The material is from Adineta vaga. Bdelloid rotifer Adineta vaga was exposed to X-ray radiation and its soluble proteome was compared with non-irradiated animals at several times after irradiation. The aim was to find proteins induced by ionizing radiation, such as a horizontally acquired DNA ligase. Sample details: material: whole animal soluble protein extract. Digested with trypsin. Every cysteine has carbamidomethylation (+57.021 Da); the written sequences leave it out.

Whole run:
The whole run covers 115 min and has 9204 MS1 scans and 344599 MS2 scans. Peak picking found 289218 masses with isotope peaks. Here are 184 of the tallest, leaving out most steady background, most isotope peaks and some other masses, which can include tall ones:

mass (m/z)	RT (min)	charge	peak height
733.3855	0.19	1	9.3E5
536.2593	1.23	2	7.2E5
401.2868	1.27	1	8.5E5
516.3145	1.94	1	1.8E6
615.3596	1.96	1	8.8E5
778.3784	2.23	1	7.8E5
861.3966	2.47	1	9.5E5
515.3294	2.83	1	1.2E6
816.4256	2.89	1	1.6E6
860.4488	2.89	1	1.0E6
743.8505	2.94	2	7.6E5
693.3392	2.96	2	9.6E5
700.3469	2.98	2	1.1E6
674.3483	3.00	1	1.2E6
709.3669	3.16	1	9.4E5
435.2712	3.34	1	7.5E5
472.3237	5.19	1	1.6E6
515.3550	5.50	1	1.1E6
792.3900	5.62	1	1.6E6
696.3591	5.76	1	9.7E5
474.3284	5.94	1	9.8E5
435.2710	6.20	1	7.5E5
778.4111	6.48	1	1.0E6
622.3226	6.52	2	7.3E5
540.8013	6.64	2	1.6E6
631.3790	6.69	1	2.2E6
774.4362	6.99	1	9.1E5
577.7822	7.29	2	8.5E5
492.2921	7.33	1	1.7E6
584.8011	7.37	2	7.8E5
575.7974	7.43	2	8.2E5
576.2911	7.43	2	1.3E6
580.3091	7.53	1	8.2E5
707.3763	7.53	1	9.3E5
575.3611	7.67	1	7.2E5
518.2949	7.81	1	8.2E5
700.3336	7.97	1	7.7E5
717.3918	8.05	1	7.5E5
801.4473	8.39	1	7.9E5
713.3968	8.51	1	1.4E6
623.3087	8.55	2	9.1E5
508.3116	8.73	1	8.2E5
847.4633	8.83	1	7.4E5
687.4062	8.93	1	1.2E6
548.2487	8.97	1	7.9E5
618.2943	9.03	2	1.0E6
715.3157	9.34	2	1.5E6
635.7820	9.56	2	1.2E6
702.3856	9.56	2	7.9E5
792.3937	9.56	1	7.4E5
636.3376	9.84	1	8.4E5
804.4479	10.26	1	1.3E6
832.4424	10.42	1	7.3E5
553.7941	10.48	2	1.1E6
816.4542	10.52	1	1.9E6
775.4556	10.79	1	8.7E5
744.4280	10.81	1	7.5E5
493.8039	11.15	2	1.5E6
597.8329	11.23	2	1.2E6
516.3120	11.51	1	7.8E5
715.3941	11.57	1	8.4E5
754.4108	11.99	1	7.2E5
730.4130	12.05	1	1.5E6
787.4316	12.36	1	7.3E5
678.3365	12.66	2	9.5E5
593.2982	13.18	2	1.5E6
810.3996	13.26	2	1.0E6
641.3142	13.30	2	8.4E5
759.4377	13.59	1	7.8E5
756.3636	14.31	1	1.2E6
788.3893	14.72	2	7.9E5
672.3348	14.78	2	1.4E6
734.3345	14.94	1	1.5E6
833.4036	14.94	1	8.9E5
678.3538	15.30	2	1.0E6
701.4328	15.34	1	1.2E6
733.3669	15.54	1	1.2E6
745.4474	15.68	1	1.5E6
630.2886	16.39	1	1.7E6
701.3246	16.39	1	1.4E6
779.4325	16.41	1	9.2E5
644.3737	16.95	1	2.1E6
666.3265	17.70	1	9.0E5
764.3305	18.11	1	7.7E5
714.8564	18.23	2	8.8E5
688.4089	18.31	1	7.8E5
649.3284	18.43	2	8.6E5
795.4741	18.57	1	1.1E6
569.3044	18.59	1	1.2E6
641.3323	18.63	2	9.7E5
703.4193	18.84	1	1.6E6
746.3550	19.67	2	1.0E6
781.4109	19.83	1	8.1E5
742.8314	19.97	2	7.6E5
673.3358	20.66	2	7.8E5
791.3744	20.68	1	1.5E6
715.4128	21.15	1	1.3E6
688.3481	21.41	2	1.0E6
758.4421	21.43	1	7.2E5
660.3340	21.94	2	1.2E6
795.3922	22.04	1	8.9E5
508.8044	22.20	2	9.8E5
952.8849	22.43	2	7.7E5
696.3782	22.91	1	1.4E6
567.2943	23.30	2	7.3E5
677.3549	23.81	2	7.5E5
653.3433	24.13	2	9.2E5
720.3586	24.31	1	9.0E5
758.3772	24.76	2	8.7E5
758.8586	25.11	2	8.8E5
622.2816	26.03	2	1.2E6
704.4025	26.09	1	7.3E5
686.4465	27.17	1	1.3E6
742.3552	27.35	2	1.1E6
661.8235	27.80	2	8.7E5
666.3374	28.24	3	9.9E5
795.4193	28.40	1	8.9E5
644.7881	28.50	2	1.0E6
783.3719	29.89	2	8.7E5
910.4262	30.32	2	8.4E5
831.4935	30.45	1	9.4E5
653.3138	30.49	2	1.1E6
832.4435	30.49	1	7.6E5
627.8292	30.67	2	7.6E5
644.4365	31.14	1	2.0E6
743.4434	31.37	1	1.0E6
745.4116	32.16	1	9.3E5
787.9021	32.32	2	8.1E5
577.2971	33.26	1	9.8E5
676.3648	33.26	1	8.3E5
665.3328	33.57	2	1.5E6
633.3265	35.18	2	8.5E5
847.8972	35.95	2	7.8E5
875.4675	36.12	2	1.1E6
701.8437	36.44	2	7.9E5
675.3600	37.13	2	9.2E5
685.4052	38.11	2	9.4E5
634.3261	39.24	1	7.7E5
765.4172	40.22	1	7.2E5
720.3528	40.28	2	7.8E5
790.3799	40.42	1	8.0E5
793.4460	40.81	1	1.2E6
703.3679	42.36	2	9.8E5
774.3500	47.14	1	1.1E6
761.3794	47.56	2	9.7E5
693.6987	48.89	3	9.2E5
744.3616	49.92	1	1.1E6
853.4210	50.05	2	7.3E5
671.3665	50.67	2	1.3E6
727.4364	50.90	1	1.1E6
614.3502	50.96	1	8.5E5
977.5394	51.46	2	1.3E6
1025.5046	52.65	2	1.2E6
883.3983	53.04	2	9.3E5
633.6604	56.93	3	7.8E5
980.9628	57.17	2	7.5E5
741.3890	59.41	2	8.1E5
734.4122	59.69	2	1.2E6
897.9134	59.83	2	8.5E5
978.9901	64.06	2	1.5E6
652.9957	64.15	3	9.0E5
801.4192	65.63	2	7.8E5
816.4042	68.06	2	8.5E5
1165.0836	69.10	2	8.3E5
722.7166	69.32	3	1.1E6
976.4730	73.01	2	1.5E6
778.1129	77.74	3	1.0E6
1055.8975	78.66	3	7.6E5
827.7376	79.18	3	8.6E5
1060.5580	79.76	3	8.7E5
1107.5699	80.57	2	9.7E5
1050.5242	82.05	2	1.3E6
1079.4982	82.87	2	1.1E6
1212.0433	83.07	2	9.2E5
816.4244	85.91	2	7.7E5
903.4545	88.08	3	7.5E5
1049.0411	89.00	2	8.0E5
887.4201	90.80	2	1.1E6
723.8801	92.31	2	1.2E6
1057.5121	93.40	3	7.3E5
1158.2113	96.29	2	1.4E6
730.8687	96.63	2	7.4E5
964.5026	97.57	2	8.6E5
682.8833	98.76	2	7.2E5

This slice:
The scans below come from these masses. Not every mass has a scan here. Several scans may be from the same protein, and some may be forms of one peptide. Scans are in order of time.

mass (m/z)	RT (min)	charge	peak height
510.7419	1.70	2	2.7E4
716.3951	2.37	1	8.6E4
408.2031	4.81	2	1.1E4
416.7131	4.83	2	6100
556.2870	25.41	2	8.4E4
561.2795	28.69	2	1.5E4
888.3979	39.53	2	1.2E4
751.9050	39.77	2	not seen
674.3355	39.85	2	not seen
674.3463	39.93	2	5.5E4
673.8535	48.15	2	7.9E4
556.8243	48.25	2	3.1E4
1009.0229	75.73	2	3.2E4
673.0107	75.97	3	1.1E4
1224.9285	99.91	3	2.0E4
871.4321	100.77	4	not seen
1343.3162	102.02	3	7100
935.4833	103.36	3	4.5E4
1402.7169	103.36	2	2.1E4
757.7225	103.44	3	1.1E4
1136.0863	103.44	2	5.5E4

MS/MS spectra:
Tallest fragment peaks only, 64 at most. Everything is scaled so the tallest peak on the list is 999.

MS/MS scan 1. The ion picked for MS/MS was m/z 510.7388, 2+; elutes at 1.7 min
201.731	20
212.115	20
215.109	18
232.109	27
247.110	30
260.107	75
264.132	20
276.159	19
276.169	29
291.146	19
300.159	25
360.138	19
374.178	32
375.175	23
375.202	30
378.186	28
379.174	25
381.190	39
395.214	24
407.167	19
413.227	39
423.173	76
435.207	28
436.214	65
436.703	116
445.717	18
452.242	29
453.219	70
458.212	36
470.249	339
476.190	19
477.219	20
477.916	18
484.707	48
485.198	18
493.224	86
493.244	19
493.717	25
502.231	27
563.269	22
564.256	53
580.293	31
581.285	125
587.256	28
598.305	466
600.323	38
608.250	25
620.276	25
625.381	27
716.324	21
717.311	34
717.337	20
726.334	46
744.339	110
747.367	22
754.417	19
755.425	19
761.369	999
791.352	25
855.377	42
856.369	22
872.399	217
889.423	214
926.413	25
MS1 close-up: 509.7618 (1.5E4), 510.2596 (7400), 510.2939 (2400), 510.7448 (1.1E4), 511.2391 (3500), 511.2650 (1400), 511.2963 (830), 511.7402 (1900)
Ranking:
* MQYQGHTR	0.99
Fragment assignments:
| m/z | ion |
|---|---|
| 761.37 | y6 |
| 598.31 | y5 |
| 470.25 | y4 |
| 872.40 | y7-17 |
| 889.42 | y7 |
| 581.29 | y5-17 |
| 436.70 | y7-17(2+) |
| 744.34 | y6-17 |
| 423.17 | b3 |
| 260.11 | b2 |
| 453.22 | y4-17 |
| 436.21 | y7-18(2+) |
| 413.23 | y3 |
| 381.19 | y6(2+) |
| 580.29 | y5-18 |
| 276.17 | y2 |
| 452.24 | y4-18 |
| 502.23 | precursor-17(2+) |
| 232.11 | a2 |
| 608.25 | b5 |
| 395.21 | y3-18 |
| 291.15 | y5-17(2+) |

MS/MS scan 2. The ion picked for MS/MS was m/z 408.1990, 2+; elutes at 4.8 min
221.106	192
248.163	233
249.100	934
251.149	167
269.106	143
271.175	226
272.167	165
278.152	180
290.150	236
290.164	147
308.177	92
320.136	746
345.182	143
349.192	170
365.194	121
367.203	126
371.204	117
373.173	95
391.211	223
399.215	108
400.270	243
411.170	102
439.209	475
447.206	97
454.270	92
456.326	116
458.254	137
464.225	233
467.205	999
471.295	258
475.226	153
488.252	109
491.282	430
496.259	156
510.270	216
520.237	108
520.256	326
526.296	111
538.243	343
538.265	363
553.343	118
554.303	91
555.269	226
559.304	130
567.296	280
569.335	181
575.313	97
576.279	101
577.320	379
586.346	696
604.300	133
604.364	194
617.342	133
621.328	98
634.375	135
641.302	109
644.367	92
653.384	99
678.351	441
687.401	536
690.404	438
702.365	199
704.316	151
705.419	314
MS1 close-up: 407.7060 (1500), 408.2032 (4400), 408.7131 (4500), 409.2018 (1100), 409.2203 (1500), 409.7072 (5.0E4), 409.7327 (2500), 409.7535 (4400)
Ranking:
* [Gln->pyro-Glu]-QHAFAMK	0.90
Fragment assignments:
| m/z | ion |
|---|---|
| 467.21 | b4 |
| 249.10 | b2 |
| 320.14 | b3 |
| 439.21 | a4 |
| 538.24 | b5 |
| 567.30 | y5 |
| 290.15 | internal-AFA |
| 221.11 | a2 |
| 278.15 | y2 |
| 349.19 | y3 |
| 496.26 | y4 |
| 520.24 | b5-18 |

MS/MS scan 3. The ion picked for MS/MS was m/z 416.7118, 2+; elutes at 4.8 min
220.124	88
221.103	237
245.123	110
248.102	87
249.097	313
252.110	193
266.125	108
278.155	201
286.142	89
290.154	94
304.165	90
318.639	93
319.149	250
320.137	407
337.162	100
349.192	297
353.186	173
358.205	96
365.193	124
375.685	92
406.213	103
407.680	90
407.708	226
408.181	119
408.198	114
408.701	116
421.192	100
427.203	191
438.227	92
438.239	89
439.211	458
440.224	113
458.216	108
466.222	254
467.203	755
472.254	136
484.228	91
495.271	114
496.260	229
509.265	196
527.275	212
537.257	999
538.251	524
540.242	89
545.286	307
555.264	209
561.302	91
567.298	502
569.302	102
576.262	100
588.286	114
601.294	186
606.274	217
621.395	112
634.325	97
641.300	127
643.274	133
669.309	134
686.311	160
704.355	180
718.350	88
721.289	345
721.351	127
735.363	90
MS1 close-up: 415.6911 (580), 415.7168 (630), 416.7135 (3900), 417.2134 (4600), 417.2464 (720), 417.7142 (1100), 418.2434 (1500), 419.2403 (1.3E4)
Relative to scan 2, this peptide measures about 17.03 Da heavier. The peaks in common include scan 2's y2, y3, y4 and y5. Moved by the same mass: that scan's b2 to 266.13, b3 to 337.16, b4 to 484.23, b5 to 555.26.
Ranking:
* QHAFAMK	0.99
Fragment assignments:
| m/z | ion |
|---|---|
| 537.26 | b5-18 |
| 467.20 | b4-17 |
| 538.25 | b5-17 |
| 567.30 | y5 |
| 320.14 | b3-17 |
| 249.10 | b2-17 |
| 349.19 | y3 |
| 466.22 | b4-18 |
| 319.15 | b3-18 |
| 496.26 | y4 |
| 407.71 | precursor-18(2+) |
| 527.28 | a5 |
| 555.26 | b5 |
| 278.16 | y2 |
| 704.36 | y6 |
| 686.31 | b6 |
| 408.70 | precursor-17(2+) 13C |
| 408.20 | precursor-17(2+) |
| 266.13 | b2 |
| 337.16 | b3 |
| 421.19 | internal-AFAM |
| 484.23 | b4 |

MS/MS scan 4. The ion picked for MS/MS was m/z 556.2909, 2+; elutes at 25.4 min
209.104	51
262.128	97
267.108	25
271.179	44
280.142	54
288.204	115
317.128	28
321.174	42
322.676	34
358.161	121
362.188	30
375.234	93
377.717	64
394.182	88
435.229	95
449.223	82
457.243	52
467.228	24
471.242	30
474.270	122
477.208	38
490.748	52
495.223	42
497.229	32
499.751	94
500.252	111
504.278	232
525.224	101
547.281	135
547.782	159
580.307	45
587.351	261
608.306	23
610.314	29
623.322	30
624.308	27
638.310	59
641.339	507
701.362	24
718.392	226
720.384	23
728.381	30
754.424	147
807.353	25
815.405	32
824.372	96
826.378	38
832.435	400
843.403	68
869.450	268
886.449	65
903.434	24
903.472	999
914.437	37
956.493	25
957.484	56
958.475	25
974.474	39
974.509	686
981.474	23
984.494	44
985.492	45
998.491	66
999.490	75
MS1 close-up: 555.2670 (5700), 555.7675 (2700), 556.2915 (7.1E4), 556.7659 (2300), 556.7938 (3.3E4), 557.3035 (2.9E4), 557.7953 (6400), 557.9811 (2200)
Ranking:
* HAANMLGELR	0.99
Fragment assignments:
| m/z | ion |
|---|---|
| 903.47 | y8 |
| 974.51 | y9 |
| 832.44 | y7 |
| 587.35 | y5 |
| 718.39 | y6 |
| 547.78 | precursor-18(2+) 13C |
| 547.28 | precursor-18(2+) |
| 474.27 | y4 |
| 288.20 | y2 |
| 525.22 | b5 |
| 262.13 | b3-18 |
| 824.37 | b8 |
| 394.18 | b4 |
| 886.45 | y8-17 |
| 638.31 | b6 |
| 957.48 | y9-17 |
| 280.14 | b3 |
| 457.24 | y4-17 |
| 209.10 | b2 |
| 271.18 | y2-17 |
| 815.41 | y7-17 |
| 497.23 | a5 |
| 610.31 | a6 |
| 317.13 | internal-ANM |
| 807.35 | b8-17 |
| 956.49 | y9-18 |
| 701.36 | y6-17 |

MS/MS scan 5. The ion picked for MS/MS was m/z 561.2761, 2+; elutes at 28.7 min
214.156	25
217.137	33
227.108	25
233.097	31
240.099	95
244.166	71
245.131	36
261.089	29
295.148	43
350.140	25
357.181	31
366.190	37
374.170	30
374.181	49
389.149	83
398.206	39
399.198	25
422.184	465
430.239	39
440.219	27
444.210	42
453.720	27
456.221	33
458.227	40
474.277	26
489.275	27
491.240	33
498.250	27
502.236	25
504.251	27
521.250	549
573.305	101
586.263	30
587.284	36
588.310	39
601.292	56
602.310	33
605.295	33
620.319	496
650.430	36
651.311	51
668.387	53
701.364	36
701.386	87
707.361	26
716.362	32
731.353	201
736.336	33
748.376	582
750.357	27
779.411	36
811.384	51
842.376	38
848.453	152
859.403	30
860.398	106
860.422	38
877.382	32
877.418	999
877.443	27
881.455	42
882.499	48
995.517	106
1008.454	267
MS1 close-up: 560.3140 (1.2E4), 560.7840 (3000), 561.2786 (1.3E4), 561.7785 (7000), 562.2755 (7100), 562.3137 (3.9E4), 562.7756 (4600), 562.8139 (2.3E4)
Ranking:
* IMEQVVSCR	0.99
Fragment assignments:
| m/z | ion |
|---|---|
| 877.42 | y7 |
| 748.38 | y6 |
| 521.25 | y4 |
| 620.32 | y5 |
| 422.18 | y3 |
| 1008.45 | y8 |
| 731.35 | y6-17 |
| 860.40 | y7-17 |
| 573.31 | a5 |
| 389.15 | internal-MEQ |
| 601.29 | b5 |
| 245.13 | b2 |
| 217.14 | a2 |
| 602.31 | y5-18 |
| 233.10 | internal-ME-28 |
| 374.17 | b3 |
| 859.40 | y7-18 |
| 261.09 | internal-ME |
| 502.24 | b4 |

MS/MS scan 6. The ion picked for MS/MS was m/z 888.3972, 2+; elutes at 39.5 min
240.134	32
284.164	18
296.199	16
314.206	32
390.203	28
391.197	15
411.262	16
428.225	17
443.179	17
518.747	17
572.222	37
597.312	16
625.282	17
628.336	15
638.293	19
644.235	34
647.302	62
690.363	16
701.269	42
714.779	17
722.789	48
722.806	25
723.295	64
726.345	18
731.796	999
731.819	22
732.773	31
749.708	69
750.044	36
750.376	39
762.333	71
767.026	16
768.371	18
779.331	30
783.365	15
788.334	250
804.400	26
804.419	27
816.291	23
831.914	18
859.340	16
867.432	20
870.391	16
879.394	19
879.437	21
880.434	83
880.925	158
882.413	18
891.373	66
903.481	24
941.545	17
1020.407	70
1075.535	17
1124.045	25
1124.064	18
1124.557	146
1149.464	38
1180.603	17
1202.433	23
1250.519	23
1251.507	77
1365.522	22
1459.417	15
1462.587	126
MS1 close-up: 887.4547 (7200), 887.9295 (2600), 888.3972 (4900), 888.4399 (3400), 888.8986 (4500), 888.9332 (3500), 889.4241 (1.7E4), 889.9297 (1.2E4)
Ranking:
* SLLPDTEEEN[Deamidated]QEENK	0.95
Fragment assignments:
| m/z | ion |
|---|---|
| 731.80 | y12(2+) |
| 788.33 | y13(2+) |
| 1462.59 | y12 |
| 762.33 | y6 |
| 1020.41 | y8 |
| 891.37 | y7 |
| 723.30 | y12-17(2+) |
| 647.30 | y5 |
| 722.79 | y12-18(2+) |
| 701.27 | internal-PDTEEE |
| 1149.46 | y9 |
| 572.22 | internal-PDTEE |
| 314.21 | b3 |
| 779.33 | y13-18(2+) |
| 390.20 | y3 |
| 1250.52 | y10 |
| 1365.52 | y11 |
| 879.39 | precursor-18(2+) |
| 443.18 | internal-PDTE |
| 411.26 | b4 |
| 296.20 | b3-18 |

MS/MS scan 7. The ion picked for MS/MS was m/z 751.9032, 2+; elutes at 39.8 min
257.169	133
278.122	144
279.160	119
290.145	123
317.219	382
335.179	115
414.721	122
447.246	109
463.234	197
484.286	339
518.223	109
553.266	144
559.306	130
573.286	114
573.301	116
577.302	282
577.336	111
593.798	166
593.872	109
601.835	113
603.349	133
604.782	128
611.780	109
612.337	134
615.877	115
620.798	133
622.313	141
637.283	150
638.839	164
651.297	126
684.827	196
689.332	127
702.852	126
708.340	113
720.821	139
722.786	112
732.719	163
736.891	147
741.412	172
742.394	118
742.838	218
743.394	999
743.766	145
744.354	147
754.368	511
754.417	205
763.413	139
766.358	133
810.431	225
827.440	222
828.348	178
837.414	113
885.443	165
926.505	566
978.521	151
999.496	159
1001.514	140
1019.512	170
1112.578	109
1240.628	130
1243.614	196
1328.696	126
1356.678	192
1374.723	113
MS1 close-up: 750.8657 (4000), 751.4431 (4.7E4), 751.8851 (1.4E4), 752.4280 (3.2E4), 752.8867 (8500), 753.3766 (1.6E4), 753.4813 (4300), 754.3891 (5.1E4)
Ranking:
* RVLDQQSVMEGLK	0.99
Fragment assignments:
| m/z | ion |
|---|---|
| 743.39 | precursor-17(2+) |
| 926.51 | b8 |
| 317.22 | y3 |
| 484.29 | b4 |
| 577.30 | y5 |
| 827.44 | b7 |
| 1243.61 | b11 |
| 1356.68 | b12 |
| 1019.51 | y9 |
| 593.80 | b10(2+) |
| 622.31 | b11(2+) |
| 1001.51 | y9-18 |
| 763.41 | y7 |
| 612.34 | b5 |
| 1328.70 | y12-18 |

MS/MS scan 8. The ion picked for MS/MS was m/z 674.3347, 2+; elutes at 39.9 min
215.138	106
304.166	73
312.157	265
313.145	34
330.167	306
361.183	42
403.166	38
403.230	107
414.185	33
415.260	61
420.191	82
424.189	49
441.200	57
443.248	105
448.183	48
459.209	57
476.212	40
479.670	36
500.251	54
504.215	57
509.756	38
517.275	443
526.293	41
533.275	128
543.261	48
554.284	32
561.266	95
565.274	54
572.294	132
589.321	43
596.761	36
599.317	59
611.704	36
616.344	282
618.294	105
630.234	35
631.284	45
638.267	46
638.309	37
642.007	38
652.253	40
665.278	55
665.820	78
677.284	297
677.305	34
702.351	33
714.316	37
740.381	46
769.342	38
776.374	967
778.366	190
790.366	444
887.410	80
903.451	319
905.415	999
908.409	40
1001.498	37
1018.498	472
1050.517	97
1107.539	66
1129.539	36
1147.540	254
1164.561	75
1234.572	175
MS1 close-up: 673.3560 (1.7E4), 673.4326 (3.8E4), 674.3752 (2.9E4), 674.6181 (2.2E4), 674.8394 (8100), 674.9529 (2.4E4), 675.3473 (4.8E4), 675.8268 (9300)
Ranking:
* LSELECVNVER	0.99
Fragment assignments:
| m/z | ion |
|---|---|
| 905.42 | y7 |
| 776.37 | y6 |
| 1018.50 | y8 |
| 517.28 | y4 |
| 330.17 | b3 |
| 616.34 | y5 |
| 312.16 | b3-18 |
| 1147.54 | y9 |
| 1234.57 | y10 |
| 572.29 | b5 |
| 403.23 | y3 |
| 443.25 | b4 |
| 887.41 | y7-18 |
| 665.82 | precursor-17(2+) |
| 304.17 | y2 |
| 599.32 | y5-17 |
| 459.21 | internal-SELE |
| 565.27 | y9-18(2+) |
| 500.25 | y4-17 |
| 509.76 | y8(2+) |
| 403.17 | internal-LEC |
| 714.32 | b6-18 |
| 1129.54 | y9-18 |
| 554.28 | b5-18 |

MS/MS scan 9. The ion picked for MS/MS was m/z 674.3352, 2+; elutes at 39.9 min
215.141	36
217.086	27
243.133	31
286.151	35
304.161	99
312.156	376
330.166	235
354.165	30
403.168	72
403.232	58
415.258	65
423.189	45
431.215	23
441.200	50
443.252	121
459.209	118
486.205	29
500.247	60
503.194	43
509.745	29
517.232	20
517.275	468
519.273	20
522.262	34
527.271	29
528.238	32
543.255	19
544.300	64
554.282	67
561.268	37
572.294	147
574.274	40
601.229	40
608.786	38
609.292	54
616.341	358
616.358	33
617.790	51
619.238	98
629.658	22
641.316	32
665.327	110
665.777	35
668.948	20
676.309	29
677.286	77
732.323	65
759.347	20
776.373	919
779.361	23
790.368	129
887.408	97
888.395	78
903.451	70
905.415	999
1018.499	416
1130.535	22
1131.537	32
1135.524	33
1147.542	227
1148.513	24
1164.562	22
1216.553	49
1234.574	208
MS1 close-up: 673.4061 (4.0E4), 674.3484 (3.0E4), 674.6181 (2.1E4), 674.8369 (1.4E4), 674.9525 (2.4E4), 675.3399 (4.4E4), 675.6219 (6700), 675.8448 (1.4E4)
Same precursor as scan 8 and at about the same time. Shared peaks include that scan's y3, y4, y5, y6, y7, y8, y9 and y10.
Ranking:
* LSELECVNVER	0.99
Fragment assignments:
| m/z | ion |
|---|---|
| 905.42 | y7 |
| 776.37 | y6 |
| 517.28 | y4 |
| 1018.50 | y8 |
| 312.16 | b3-18 |
| 616.34 | y5 |
| 330.17 | b3 |
| 1147.54 | y9 |
| 1234.57 | y10 |
| 572.29 | b5 |
| 443.25 | b4 |
| 459.21 | internal-SELE |
| 665.33 | precursor-18(2+) |
| 304.16 | y2 |
| 887.41 | y7-18 |
| 888.40 | y7-17 |
| 403.17 | internal-LEC |
| 554.28 | b5-18 |
| 415.26 | a4 |
| 732.32 | b6 |
| 544.30 | a5 |
| 500.25 | y4-17 |
| 403.23 | y3 |
| 609.29 | y10-18(2+) 13C |
| 617.79 | y10(2+) |
| 1216.55 | y10-18 |
| 503.19 | internal-ECVN |
| 574.27 | y9(2+) |
| 608.79 | y10-18(2+) |
| 286.15 | y2-18 |
| 243.13 | internal-EL |
| 759.35 | y6-17 |

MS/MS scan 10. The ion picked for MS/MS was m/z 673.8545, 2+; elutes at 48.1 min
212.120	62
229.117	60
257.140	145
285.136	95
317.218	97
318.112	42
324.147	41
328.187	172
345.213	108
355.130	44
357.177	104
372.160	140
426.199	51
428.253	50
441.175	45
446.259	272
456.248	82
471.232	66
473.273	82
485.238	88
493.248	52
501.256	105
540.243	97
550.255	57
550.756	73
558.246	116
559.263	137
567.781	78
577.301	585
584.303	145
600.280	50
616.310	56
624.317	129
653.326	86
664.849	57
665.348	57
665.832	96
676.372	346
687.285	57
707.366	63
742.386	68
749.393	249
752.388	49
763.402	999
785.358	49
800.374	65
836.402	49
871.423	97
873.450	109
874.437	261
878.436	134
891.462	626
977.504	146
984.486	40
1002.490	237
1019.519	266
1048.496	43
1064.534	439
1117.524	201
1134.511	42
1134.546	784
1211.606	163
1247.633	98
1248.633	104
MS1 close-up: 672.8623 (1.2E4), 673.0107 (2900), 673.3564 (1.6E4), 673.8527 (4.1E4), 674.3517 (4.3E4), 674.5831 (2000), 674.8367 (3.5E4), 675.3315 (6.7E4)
Compared with scan 7, the neutral mass is about 156.10 Da lighter. The peaks in common include that scan's y3, y5, y7 and y9. Moved by the same mass: scan 7's b4 to 328.19 (b3 here), b5 to 456.25 (b4 here).
Ranking:
* VLDQQSVMEGLK	0.99
Fragment assignments:
| m/z | ion |
|---|---|
| 763.40 | y7 |
| 1134.55 | y10 |
| 891.46 | y8 |
| 577.30 | y5 |
| 676.37 | y6 |
| 446.26 | y4 |
| 1019.52 | y9 |
| 874.44 | y8-17 |
| 1002.49 | y9-17 |
| 1117.52 | y10-17 |
| 328.19 | b3 |
| 584.30 | b5 |
| 559.26 | y10-17(2+) |
| 624.32 | y11(2+) |
| 873.45 | y8-18 |
| 501.26 | y9-18(2+) |
| 357.18 | internal-LDQ |
| 1248.63 | y11 13C |
| 1247.63 | y11 |
| 317.22 | y3 |
| 485.24 | internal-LDQQ |
| 653.33 | b6-18 |
| 456.25 | b4 |
| 567.78 | y10(2+) |
| 229.12 | internal-LD |
| 665.35 | precursor-17(2+) |
| 664.85 | precursor-18(2+) |
| 428.25 | y4-18 |
| 752.39 | b7-18 |
| 318.11 | internal-MEG |
Probably co-isolated: HFSVEGQLEFR, charge 2, m/z 674.84; its peaks: b2 285.14, b4 471.23, b5 600.28, y6 749.39, b7 785.36, y7 878.44, y8 977.50, y9 1064.53, y10 1211.61

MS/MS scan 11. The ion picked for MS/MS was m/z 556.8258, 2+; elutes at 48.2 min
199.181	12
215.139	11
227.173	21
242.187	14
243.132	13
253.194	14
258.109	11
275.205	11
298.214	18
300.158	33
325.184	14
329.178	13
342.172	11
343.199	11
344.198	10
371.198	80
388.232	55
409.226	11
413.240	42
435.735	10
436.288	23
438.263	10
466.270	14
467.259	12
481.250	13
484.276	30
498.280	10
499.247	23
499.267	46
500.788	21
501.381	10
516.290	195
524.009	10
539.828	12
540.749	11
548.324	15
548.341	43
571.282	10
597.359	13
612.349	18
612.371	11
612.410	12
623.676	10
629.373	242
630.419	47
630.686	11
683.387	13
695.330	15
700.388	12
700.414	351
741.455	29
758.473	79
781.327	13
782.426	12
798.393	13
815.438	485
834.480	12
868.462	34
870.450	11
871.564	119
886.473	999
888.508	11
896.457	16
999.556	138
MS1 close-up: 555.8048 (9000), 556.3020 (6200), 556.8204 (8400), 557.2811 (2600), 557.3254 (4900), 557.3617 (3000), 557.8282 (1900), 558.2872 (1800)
Ranking:
* LLADALQNVR	0.99
Fragment assignments:
| m/z | ion |
|---|---|
| 886.47 | y8 |
| 815.44 | y7 |
| 700.41 | y6 |
| 629.37 | y5 |
| 516.29 | y4 |
| 999.56 | y9 |
| 388.23 | y3 |
| 499.27 | y4-17 |
| 413.24 | b4 |
| 868.46 | y8-18 |
| 300.16 | internal-LAD |
| 484.28 | b5 |
| 227.17 | b2 |
| 298.21 | b3 |
| 612.35 | y5-17 |
| 466.27 | b5-18 |
| 597.36 | b6 |
| 683.39 | y6-17 |
| 199.18 | a2 |
| 258.11 | internal-ADA |
| 498.28 | y4-18 |

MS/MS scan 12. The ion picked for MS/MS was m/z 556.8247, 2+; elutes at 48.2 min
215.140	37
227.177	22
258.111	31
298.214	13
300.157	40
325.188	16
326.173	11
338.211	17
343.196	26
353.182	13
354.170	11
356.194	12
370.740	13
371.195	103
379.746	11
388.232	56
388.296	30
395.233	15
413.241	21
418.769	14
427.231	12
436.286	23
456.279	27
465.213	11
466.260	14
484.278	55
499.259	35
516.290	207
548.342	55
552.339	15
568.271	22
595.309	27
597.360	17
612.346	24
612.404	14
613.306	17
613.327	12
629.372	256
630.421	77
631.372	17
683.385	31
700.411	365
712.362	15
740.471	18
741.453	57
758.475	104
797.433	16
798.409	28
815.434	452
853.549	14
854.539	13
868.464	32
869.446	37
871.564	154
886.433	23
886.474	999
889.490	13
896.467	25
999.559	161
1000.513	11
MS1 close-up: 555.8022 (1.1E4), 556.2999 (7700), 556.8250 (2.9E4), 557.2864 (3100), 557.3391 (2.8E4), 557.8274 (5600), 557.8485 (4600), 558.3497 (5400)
Same precursor as scan 11 and at about the same time. The peaks in common include scan 11's b6, y3, y4, y5, y6, y7, y8 and y9.
Ranking:
* LLADALQNVR	0.99
Fragment assignments:
| m/z | ion |
|---|---|
| 886.47 | y8 |
| 815.43 | y7 |
| 700.41 | y6 |
| 629.37 | y5 |
| 516.29 | y4 |
| 999.56 | y9 |
| 371.20 | internal-LADA |
| 388.23 | y3 |
| 484.28 | b5 |
| 300.16 | internal-LAD |
| 869.45 | y8-17 |
| 499.26 | y4-17 |
| 868.46 | y8-18 |
| 683.39 | y6-17 |
| 798.41 | y7-17 |
| 456.28 | a5 |
| 612.35 | y5-17 |
| 227.18 | b2 |
| 413.24 | b4 |
| 597.36 | b6 |
| 797.43 | y7-18 |
| 395.23 | b4-18 |
| 466.26 | b5-18 |
| 298.21 | b3 |
| 427.23 | internal-ALQN |
| 356.19 | internal-LQN |

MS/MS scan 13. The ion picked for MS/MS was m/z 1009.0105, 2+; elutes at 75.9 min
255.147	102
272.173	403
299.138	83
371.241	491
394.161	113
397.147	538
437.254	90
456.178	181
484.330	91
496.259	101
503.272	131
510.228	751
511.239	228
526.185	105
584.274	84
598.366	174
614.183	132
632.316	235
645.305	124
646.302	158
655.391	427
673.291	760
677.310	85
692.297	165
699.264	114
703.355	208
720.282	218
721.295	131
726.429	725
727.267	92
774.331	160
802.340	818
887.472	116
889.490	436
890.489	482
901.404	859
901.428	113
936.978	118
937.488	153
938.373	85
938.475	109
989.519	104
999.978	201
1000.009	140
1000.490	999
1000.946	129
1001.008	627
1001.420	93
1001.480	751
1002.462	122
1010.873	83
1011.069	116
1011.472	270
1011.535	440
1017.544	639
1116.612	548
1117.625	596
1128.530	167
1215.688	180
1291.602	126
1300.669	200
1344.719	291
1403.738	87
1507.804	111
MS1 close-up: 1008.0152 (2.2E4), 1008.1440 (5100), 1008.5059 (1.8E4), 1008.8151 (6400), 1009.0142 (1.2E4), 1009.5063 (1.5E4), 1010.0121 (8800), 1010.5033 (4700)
Ranking:
* GSHDLYEVVQYAGNIVPR	0.99
Fragment assignments:
| m/z | ion |
|---|---|
| 1000.49 | b9 |
| 901.40 | b8 |
| 802.34 | b7 |
| 673.29 | b6 |
| 510.23 | b5 |
| 726.43 | y7 |
| 1017.54 | y9 |
| 1117.63 | y10 13C |
| 1116.61 | y10 |
| 397.15 | b4 |
| 371.24 | y3 |
| 890.49 | y8 13C |
| 889.49 | y8 |
| 655.39 | y6 |
| 272.17 | y2 |
| 1344.72 | y12 |
| 1215.69 | y11 |
| 598.37 | y5 |
| 1128.53 | b10 |
| 646.30 | b11(2+) |
| 937.49 | y16(2+) 13C |
| 1000.01 | precursor-18(2+) |
| 1291.60 | b11 |
| 645.31 | a6 |
| 936.98 | y16(2+) |
| 1507.80 | y13 |
| 255.15 | y2-17 |
| 484.33 | y4 |

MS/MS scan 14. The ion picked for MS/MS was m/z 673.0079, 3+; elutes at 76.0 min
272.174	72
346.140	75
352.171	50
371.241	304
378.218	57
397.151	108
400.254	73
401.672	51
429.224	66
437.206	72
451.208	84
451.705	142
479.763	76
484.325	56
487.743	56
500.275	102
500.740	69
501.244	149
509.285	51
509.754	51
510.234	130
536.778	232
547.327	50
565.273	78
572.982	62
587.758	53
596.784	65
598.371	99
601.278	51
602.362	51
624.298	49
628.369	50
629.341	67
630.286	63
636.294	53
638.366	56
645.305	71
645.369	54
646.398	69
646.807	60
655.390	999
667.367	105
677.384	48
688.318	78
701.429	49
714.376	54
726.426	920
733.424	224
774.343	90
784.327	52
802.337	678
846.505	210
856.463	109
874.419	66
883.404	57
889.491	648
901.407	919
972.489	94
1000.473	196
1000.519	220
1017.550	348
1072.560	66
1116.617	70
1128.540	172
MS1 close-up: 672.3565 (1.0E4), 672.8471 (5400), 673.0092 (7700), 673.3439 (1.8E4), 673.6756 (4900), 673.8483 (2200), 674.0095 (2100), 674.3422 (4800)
The same neutral mass as scan 13, in a different charge state and at about the same time. Shared peaks include scan 13's y3, y4, y5, y6, y7, y8, y9 and y10.
Ranking:
* GSHDLYEVVQYAGNIVPR	0.99
Fragment assignments:
| m/z | ion |
|---|---|
| 655.39 | y6 |
| 726.43 | y7 |
| 901.41 | b8 |
| 802.34 | b7 |
| 889.49 | y8 |
| 1017.55 | y9 |
| 371.24 | y3 |
| 1000.52 | y9-17 |
| 1000.47 | b9 |
| 1128.54 | b10 |
| 510.23 | b5 |
| 397.15 | b4 |
| 598.37 | y5 |
| 774.34 | a7 |
| 451.21 | b8(2+) |
| 272.17 | y2 |
| 1116.62 | y10 |
| 500.74 | b9(2+) |
| 883.40 | b8-18 |
| 484.33 | y4 |
| 638.37 | y6-17 |
| 784.33 | b7-18 |
| 509.29 | y9(2+) |
| 401.67 | b7(2+) |

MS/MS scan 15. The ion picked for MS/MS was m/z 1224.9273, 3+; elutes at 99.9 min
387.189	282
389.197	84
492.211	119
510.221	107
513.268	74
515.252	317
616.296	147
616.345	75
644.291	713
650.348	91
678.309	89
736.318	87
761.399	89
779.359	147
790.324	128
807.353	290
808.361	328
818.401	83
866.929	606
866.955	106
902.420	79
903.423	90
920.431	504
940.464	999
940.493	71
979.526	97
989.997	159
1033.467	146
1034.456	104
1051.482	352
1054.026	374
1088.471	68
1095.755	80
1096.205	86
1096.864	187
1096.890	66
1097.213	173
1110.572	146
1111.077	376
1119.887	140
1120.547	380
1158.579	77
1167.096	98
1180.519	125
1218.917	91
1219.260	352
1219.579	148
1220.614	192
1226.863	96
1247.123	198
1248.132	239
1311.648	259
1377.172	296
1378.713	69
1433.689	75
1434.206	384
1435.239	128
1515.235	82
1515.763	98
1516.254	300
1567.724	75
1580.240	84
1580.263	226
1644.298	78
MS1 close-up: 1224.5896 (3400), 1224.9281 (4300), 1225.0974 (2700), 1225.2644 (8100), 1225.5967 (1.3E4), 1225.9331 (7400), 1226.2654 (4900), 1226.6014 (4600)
Ranking:
* DAIAQEYLM[Oxidation]ECIIQVFPDEYHLNTLNEFLK	0.90
Fragment assignments:
| m/z | ion |
|---|---|
| 940.46 | y15(2+) |
| 866.93 | y14(2+) |
| 1111.08 | y18(2+) 13C |
| 1054.03 | y17(2+) |
| 1051.48 | b9 |
| 1219.26 | precursor-17(3+) |
| 1311.65 | y21(2+) |
| 1247.12 | y20(2+) |
| 990.00 | y16(2+) |
| 1033.47 | b9-18 |
| 1110.57 | y18(2+) |
| 1180.52 | b10 |
| 492.21 | internal-AQEY |
| 1034.46 | b9-17 |
| 1167.10 | y19(2+) |
| 650.35 | y5 |
| 1218.92 | precursor-18(3+) |
| 818.40 | y13(2+) |

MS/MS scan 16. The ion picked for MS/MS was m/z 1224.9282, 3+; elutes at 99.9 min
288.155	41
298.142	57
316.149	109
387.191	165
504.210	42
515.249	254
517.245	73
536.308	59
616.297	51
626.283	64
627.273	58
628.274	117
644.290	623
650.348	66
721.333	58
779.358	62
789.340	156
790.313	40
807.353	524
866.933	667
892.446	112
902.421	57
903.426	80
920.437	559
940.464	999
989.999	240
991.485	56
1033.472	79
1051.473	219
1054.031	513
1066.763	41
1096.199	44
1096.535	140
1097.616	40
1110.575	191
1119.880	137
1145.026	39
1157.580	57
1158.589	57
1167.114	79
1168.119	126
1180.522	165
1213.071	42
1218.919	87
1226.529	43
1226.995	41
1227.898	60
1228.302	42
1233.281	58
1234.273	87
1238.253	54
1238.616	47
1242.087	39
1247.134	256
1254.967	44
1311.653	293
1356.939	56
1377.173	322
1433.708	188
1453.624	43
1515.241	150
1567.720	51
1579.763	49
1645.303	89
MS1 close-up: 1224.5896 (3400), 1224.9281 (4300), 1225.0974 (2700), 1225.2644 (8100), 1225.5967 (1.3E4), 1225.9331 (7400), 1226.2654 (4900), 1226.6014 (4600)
The same precursor as scan 15 and at about the same time. The peaks in common include scan 15's y14(2+), y15(2+), y16(2+), y17(2+), y18(2+), y19(2+), y20(2+) and y21(2+).
Ranking:
* DAIAQEYLM[Oxidation]ECIIQVFPDEYHLNTLNEFLK	0.90
Fragment assignments:
| m/z | ion |
|---|---|
| 940.46 | y15(2+) |
| 866.93 | y14(2+) |
| 1054.03 | y17(2+) |
| 1311.65 | y21(2+) |
| 1247.13 | y20(2+) |
| 990.00 | y16(2+) |
| 1051.47 | b9 |
| 1110.58 | y18(2+) |
| 1180.52 | b10 |
| 1218.92 | precursor-18(3+) |
| 1033.47 | b9-18 |
| 1167.11 | y19(2+) |
| 650.35 | y5 |
| 536.31 | y4 |
| 1158.59 | y19-17(2+) |
| 1238.62 | y20-17(2+) |
| 1453.62 | b12 |

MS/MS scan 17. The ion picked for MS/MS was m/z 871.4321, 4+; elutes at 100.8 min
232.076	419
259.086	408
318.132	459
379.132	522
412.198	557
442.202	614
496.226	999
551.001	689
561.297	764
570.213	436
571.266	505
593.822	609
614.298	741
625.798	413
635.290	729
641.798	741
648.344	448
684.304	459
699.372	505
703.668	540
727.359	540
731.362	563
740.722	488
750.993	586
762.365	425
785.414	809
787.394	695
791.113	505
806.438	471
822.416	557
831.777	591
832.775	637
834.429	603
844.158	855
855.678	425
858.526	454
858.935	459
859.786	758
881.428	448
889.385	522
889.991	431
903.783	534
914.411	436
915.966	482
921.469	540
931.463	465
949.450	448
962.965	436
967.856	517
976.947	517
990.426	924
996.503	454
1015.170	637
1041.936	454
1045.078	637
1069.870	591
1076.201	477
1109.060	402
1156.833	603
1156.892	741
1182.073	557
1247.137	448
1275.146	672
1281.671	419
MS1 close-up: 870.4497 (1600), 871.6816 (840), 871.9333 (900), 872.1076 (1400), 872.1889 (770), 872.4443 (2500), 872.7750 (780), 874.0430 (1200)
Ranking: unknown

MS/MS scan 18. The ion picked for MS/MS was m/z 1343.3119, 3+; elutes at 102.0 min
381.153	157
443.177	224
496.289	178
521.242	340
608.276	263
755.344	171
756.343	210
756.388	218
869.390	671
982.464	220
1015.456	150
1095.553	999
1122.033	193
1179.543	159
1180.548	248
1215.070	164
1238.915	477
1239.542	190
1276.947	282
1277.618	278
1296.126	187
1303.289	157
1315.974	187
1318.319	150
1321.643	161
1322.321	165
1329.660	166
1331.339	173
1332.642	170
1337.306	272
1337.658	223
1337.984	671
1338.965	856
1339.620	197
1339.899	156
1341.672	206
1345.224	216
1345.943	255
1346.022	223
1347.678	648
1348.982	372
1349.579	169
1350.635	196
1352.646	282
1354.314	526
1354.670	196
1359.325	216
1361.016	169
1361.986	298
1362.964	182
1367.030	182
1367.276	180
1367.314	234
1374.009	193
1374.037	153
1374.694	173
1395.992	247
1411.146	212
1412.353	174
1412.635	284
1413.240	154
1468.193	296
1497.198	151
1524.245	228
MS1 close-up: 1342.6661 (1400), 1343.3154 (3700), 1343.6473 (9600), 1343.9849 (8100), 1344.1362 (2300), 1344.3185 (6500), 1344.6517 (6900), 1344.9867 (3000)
Ranking:
* SLLPDTEEENQEEN[Deamidated]KTGTILDSLDFILLNFSEMNK	0.30
* SLLPDTEEEN[Deamidated]QEENKTGTILDSLDFILLNFSEMNK	0.30
* SLLPDTEEENQ[Deamidated]EENKTGTILDSLDFILLNFSEMNK	0.15
The peaks do not settle the modification site.
Fragment assignments (top candidate):
| m/z | ion |
|---|---|
| 1095.55 | y9 |
| 869.39 | y7 |
| 1337.98 | precursor-17(3+) 13C |
| 1238.92 | y32(3+) |
| 521.24 | y4 |
| 1337.31 | precursor-18(3+) |
| 608.28 | y5 |
| 443.18 | internal-PDTE |
| 1337.66 | precursor-17(3+) |
| 982.46 | y8 |
| 756.39 | b7 |
| 1122.03 | b20(2+) |
| 1239.54 | b11-17 |
| 755.34 | y6 |
| 1179.54 | b21(2+) |

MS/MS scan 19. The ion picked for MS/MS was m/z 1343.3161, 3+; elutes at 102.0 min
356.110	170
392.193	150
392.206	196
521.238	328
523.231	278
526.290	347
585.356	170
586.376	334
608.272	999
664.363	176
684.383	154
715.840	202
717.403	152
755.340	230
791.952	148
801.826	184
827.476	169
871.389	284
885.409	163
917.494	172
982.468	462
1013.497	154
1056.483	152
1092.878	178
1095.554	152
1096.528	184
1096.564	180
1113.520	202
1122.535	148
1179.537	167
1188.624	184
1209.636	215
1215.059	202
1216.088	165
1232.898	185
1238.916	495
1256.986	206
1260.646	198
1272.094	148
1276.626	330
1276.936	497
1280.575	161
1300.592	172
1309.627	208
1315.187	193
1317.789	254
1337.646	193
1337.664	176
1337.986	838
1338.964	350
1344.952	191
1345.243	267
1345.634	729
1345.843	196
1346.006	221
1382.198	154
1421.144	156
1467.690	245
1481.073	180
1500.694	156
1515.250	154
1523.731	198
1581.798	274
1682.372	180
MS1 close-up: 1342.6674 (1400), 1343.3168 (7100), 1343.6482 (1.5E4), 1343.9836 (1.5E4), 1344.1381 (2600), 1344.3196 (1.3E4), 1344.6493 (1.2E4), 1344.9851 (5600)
Ranking:
* SLLPDTEEENQEEN[Deamidated]KTGTILDSLDFILLNFSEMNK	0.30
* SLLPDTEEEN[Deamidated]QEENKTGTILDSLDFILLNFSEMNK	0.25
* SLLPDTEEENQ[Deamidated]EENKTGTILDSLDFILLNFSEMNK	0.15
* SLLPDTEEENQEENKTGTILDSLDFILLNFSEMNK via the M+1 peak	0.10
Fragment assignments (top candidate):
| m/z | ion |
|---|---|
| 608.27 | y5 |
| 1337.99 | precursor-17(3+) 13C |
| 1238.92 | y32(3+) |
| 982.47 | y8 |
| 526.29 | b5 |
| 521.24 | y4 |
| 755.34 | y6 |
| 1113.52 | b20-17(2+) |
| 1523.73 | b27(2+) |
| 1337.65 | precursor-17(3+) |
| 1096.56 | y9 13C |
| 1179.54 | b21(2+) |
| 885.41 | b8 |
| 1515.25 | b27-17(2+) |
| 1056.48 | b19-18(2+) |
| 1095.55 | y9 |
| 392.19 | y3 |

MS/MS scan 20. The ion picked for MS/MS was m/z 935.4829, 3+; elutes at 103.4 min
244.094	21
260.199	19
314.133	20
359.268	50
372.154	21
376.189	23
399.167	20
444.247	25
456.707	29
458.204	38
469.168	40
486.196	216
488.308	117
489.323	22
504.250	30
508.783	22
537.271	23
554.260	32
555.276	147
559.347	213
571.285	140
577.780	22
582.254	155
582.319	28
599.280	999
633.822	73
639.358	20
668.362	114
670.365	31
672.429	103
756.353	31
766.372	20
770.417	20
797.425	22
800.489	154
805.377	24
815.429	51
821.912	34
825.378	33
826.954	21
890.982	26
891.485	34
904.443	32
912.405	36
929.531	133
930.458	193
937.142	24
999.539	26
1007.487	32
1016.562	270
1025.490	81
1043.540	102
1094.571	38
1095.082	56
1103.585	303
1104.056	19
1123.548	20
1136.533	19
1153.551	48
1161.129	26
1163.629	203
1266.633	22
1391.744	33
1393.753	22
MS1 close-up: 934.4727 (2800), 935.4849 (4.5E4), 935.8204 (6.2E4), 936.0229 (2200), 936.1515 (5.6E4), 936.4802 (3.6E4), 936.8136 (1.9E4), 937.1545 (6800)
Ranking:
* DQQNIPESIQLFDIFSEQIAEVIK	0.99
Fragment assignments:
| m/z | ion |
|---|---|
| 599.28 | b5 |
| 1103.59 | y19(2+) |
| 1016.56 | y9 |
| 486.20 | b4 |
| 559.35 | y5 |
| 1163.63 | y10 |
| 582.25 | b5-17 |
| 800.49 | y7 |
| 555.28 | internal-PESIQ |
| 571.29 | a5 |
| 929.53 | y8 |
| 488.31 | y4 |
| 668.36 | internal-PESIQL |
| 672.43 | y6 |
| 1025.49 | b9 |
| 1095.08 | y19-17(2+) |
| 359.27 | y3 |
| 1153.55 | b10 |
| 469.17 | b4-17 |
| 1094.57 | y19-18(2+) |
| 912.41 | b8 |
| 825.38 | b7 |
| 1391.74 | y12 |
| 1007.49 | b9-18 |
| 504.25 | internal-QLFD |
| 582.32 | y10(2+) |
| 999.54 | y9-17 |
| 376.19 | internal-LFD |
| 508.78 | y9(2+) |
| 1266.63 | b11 |
| 244.09 | b2 |
| 372.15 | b3 |
| 314.13 | internal-PES |
| 260.20 | y2 |
| 1136.53 | b10-17 |

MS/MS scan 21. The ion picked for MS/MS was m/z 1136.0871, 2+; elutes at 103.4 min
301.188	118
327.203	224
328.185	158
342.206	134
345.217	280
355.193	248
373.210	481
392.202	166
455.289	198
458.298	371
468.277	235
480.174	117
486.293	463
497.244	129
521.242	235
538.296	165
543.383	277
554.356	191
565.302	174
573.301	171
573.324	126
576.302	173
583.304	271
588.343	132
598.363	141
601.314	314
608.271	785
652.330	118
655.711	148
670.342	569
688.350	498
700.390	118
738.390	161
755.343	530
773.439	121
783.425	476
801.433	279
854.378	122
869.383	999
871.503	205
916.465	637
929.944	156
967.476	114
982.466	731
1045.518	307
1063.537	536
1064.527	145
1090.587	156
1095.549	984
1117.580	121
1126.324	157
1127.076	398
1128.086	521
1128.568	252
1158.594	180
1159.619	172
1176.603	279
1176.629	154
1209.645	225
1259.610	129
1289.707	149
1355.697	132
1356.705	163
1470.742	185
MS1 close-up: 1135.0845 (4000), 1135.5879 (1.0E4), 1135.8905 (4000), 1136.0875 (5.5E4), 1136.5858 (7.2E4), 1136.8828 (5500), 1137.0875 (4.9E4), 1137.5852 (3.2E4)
Ranking:
* TGTILDSLDFILLNFSEMNK	0.99
Fragment assignments:
| m/z | ion |
|---|---|
| 869.38 | y7 |
| 1095.55 | y9 |
| 608.27 | y5 |
| 982.47 | y8 |
| 916.47 | b9 |
| 670.34 | b7-18 |
| 1063.54 | b10 |
| 755.34 | y6 |
| 688.35 | b7 |
| 373.21 | b4 |
| 783.43 | b8-18 |
| 486.29 | b5 |
| 1127.08 | precursor-18(2+) |
| 458.30 | a5 |
| 601.31 | b6 |
| 1045.52 | b10-18 |
| 801.43 | b8 |
| 1176.60 | b11 |
| 583.30 | b6-18 |
| 355.19 | b4-18 |
| 468.28 | b5-18 |
| 521.24 | y4 |
| 1470.74 | y12 |
| 1158.59 | b11-18 |
| 392.20 | y3 |
| 1356.71 | y11 13C |
| 1289.71 | b12 |
| 1355.70 | y11 |
| 573.32 | a6 |
| 773.44 | a8 |

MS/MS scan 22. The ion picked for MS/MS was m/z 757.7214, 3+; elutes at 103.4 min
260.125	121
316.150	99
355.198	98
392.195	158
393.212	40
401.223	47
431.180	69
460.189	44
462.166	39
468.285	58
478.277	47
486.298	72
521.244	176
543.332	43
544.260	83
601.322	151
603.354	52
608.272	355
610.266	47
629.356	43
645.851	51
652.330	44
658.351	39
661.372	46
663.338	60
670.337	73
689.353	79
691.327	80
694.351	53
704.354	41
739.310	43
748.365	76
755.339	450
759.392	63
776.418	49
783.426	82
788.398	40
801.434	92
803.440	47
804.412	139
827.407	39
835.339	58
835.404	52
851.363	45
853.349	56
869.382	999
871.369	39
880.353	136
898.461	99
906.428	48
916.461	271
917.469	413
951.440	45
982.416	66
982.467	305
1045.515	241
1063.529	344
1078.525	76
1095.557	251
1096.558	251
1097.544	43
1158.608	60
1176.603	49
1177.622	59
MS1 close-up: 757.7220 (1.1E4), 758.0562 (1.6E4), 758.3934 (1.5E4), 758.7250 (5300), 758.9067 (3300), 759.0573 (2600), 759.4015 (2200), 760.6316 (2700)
Same neutral mass as scan 21, at another charge and at about the same time. Shared peaks include scan 21's b11, y3, y4, y5, y6, y7, y8 and y9.
Ranking:
* TGTILDSLDFILLNFSEMNK	0.99
Fragment assignments:
| m/z | ion |
|---|---|
| 869.38 | y7 |
| 755.34 | y6 |
| 608.27 | y5 |
| 1063.53 | b10 |
| 982.47 | y8 |
| 916.46 | b9 |
| 1096.56 | y9 13C |
| 1095.56 | y9 |
| 1045.52 | b10-18 |
| 521.24 | y4 |
| 392.20 | y3 |
| 601.32 | b6 |
| 260.13 | b3 |
| 316.15 | internal-LDS |
| 898.46 | b9-18 |
| 355.20 | b4-18 |
| 801.43 | b8 |
| 783.43 | b8-18 |
| 1078.53 | y9-17 |
| 670.34 | b7-18 |
| 486.30 | b5 |
| 431.18 | internal-DSLD |
| 1158.61 | b11-18 |
| 468.29 | b5-18 |
| 1176.60 | b11 |
| 851.36 | y7-18 |
| 827.41 | y14-17(2+) |
| 462.17 | internal-SEMN |

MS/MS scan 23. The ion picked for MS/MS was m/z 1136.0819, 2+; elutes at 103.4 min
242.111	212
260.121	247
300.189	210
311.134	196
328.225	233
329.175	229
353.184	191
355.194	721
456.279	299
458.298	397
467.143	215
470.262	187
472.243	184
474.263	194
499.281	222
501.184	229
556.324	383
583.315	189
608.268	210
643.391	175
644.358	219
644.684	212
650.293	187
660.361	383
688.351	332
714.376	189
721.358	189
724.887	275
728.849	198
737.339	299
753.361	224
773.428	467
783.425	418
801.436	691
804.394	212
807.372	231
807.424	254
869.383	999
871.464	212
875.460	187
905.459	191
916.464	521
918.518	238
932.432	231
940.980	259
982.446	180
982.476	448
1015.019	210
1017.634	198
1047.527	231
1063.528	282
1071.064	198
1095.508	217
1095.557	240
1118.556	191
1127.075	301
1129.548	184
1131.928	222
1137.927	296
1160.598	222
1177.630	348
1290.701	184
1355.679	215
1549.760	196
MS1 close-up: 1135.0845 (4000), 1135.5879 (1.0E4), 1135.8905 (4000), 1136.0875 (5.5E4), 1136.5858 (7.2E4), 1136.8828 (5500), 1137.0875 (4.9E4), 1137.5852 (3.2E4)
The same neutral mass as scan 22, at another charge and at about the same time. The peaks in common include scan 22's b3, b8, b9, b10, y5, y7, y8 and y9.
Ranking:
* TGTILDSLDFILLNFSEMNK	0.90
Fragment assignments:
| m/z | ion |
|---|---|
| 869.38 | y7 |
| 355.19 | b4-18 |
| 801.44 | b8 |
| 916.46 | b9 |
| 982.48 | y8 |
| 783.43 | b8-18 |
| 660.36 | a7 |
| 688.35 | b7 |
| 1127.08 | precursor-18(2+) |
| 737.34 | y6-18 |
| 1063.53 | b10 |
| 940.98 | y16-18(2+) |
| 260.12 | b3 |
| 1095.56 | y9 |
| 328.23 | internal-TIL |
| 1355.68 | y11 |
| 242.11 | b3-18 |
| 608.27 | y5 |
| 583.32 | b6-18 |

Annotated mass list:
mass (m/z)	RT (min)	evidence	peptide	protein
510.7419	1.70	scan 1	MQYQGHTR	Vacuolar protein sorting-associated protein 35 (A0A815Q2W8)
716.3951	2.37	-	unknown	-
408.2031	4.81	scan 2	[Gln->pyro-Glu]-QHAFAMK	Vacuolar protein sorting-associated protein 35 (A0A815Q2W8)
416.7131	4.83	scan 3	QHAFAMK	Vacuolar protein sorting-associated protein 35 (A0A815Q2W8)
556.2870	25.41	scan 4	HAANMLGELR	Vacuolar protein sorting-associated protein 35 (A0A815Q2W8)
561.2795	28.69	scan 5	IMEQVVSCR	Vacuolar protein sorting-associated protein 35 (A0A815Q2W8)
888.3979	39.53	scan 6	SLLPDTEEEN[Deamidated]QEENK	Vacuolar protein sorting-associated protein 35 (A0A815Q2W8)
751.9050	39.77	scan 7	RVLDQQSVMEGLK	Vacuolar protein sorting-associated protein 35 (A0A815Q2W8)
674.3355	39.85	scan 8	LSELECVNVER	Vacuolar protein sorting-associated protein 35 (A0A815Q2W8)
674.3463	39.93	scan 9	LSELECVNVER	Vacuolar protein sorting-associated protein 35 (A0A815Q2W8)
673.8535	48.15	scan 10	VLDQQSVMEGLK	Vacuolar protein sorting-associated protein 35 (A0A815Q2W8)
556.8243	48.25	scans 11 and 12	LLADALQNVR	Vacuolar protein sorting-associated protein 35 (A0A815Q2W8)
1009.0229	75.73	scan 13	GSHDLYEVVQYAGNIVPR	Vacuolar protein sorting-associated protein 35 (A0A815Q2W8)
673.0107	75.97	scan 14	GSHDLYEVVQYAGNIVPR	Vacuolar protein sorting-associated protein 35 (A0A815Q2W8)
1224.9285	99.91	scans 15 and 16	DAIAQEYLM[Oxidation]ECIIQVFPDEYHLNTLNEFLK	a variant or close relative of Vacuolar protein sorting-associated protein 35 (A0A815Q2W8)
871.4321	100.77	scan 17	unknown	-
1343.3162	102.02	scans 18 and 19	SLLPDTEEENQEEN[Deamidated]KTGTILDSLDFILLNFSEMNK (only a guess)	a variant or close relative of Vacuolar protein sorting-associated protein 35 (A0A815Q2W8), if the peptide is right
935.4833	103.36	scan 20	DQQNIPESIQLFDIFSEQIAEVIK	Vacuolar protein sorting-associated protein 35 (A0A815Q2W8)
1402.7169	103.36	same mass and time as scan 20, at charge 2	DQQNIPESIQLFDIFSEQIAEVIK	Vacuolar protein sorting-associated protein 35 (A0A815Q2W8)
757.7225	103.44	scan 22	TGTILDSLDFILLNFSEMNK	a variant or close relative of Vacuolar protein sorting-associated protein 35 (A0A815Q2W8)
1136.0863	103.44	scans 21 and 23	TGTILDSLDFILLNFSEMNK	a variant or close relative of Vacuolar protein sorting-associated protein 35 (A0A815Q2W8)

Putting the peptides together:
- Scans 1, 2, 3, 4, 5, 6, 7, 8, 9, 10, 11, 12, 13, 14, 15, 16, 20, 21, 22 and 23: 13 peptides of Vacuolar protein sorting-associated protein 35 (EDS130_LOCUS39917, A0A815Q2W8, Adineta ricciae) or of its close relatives. Scans 18 and 19 may belong here too.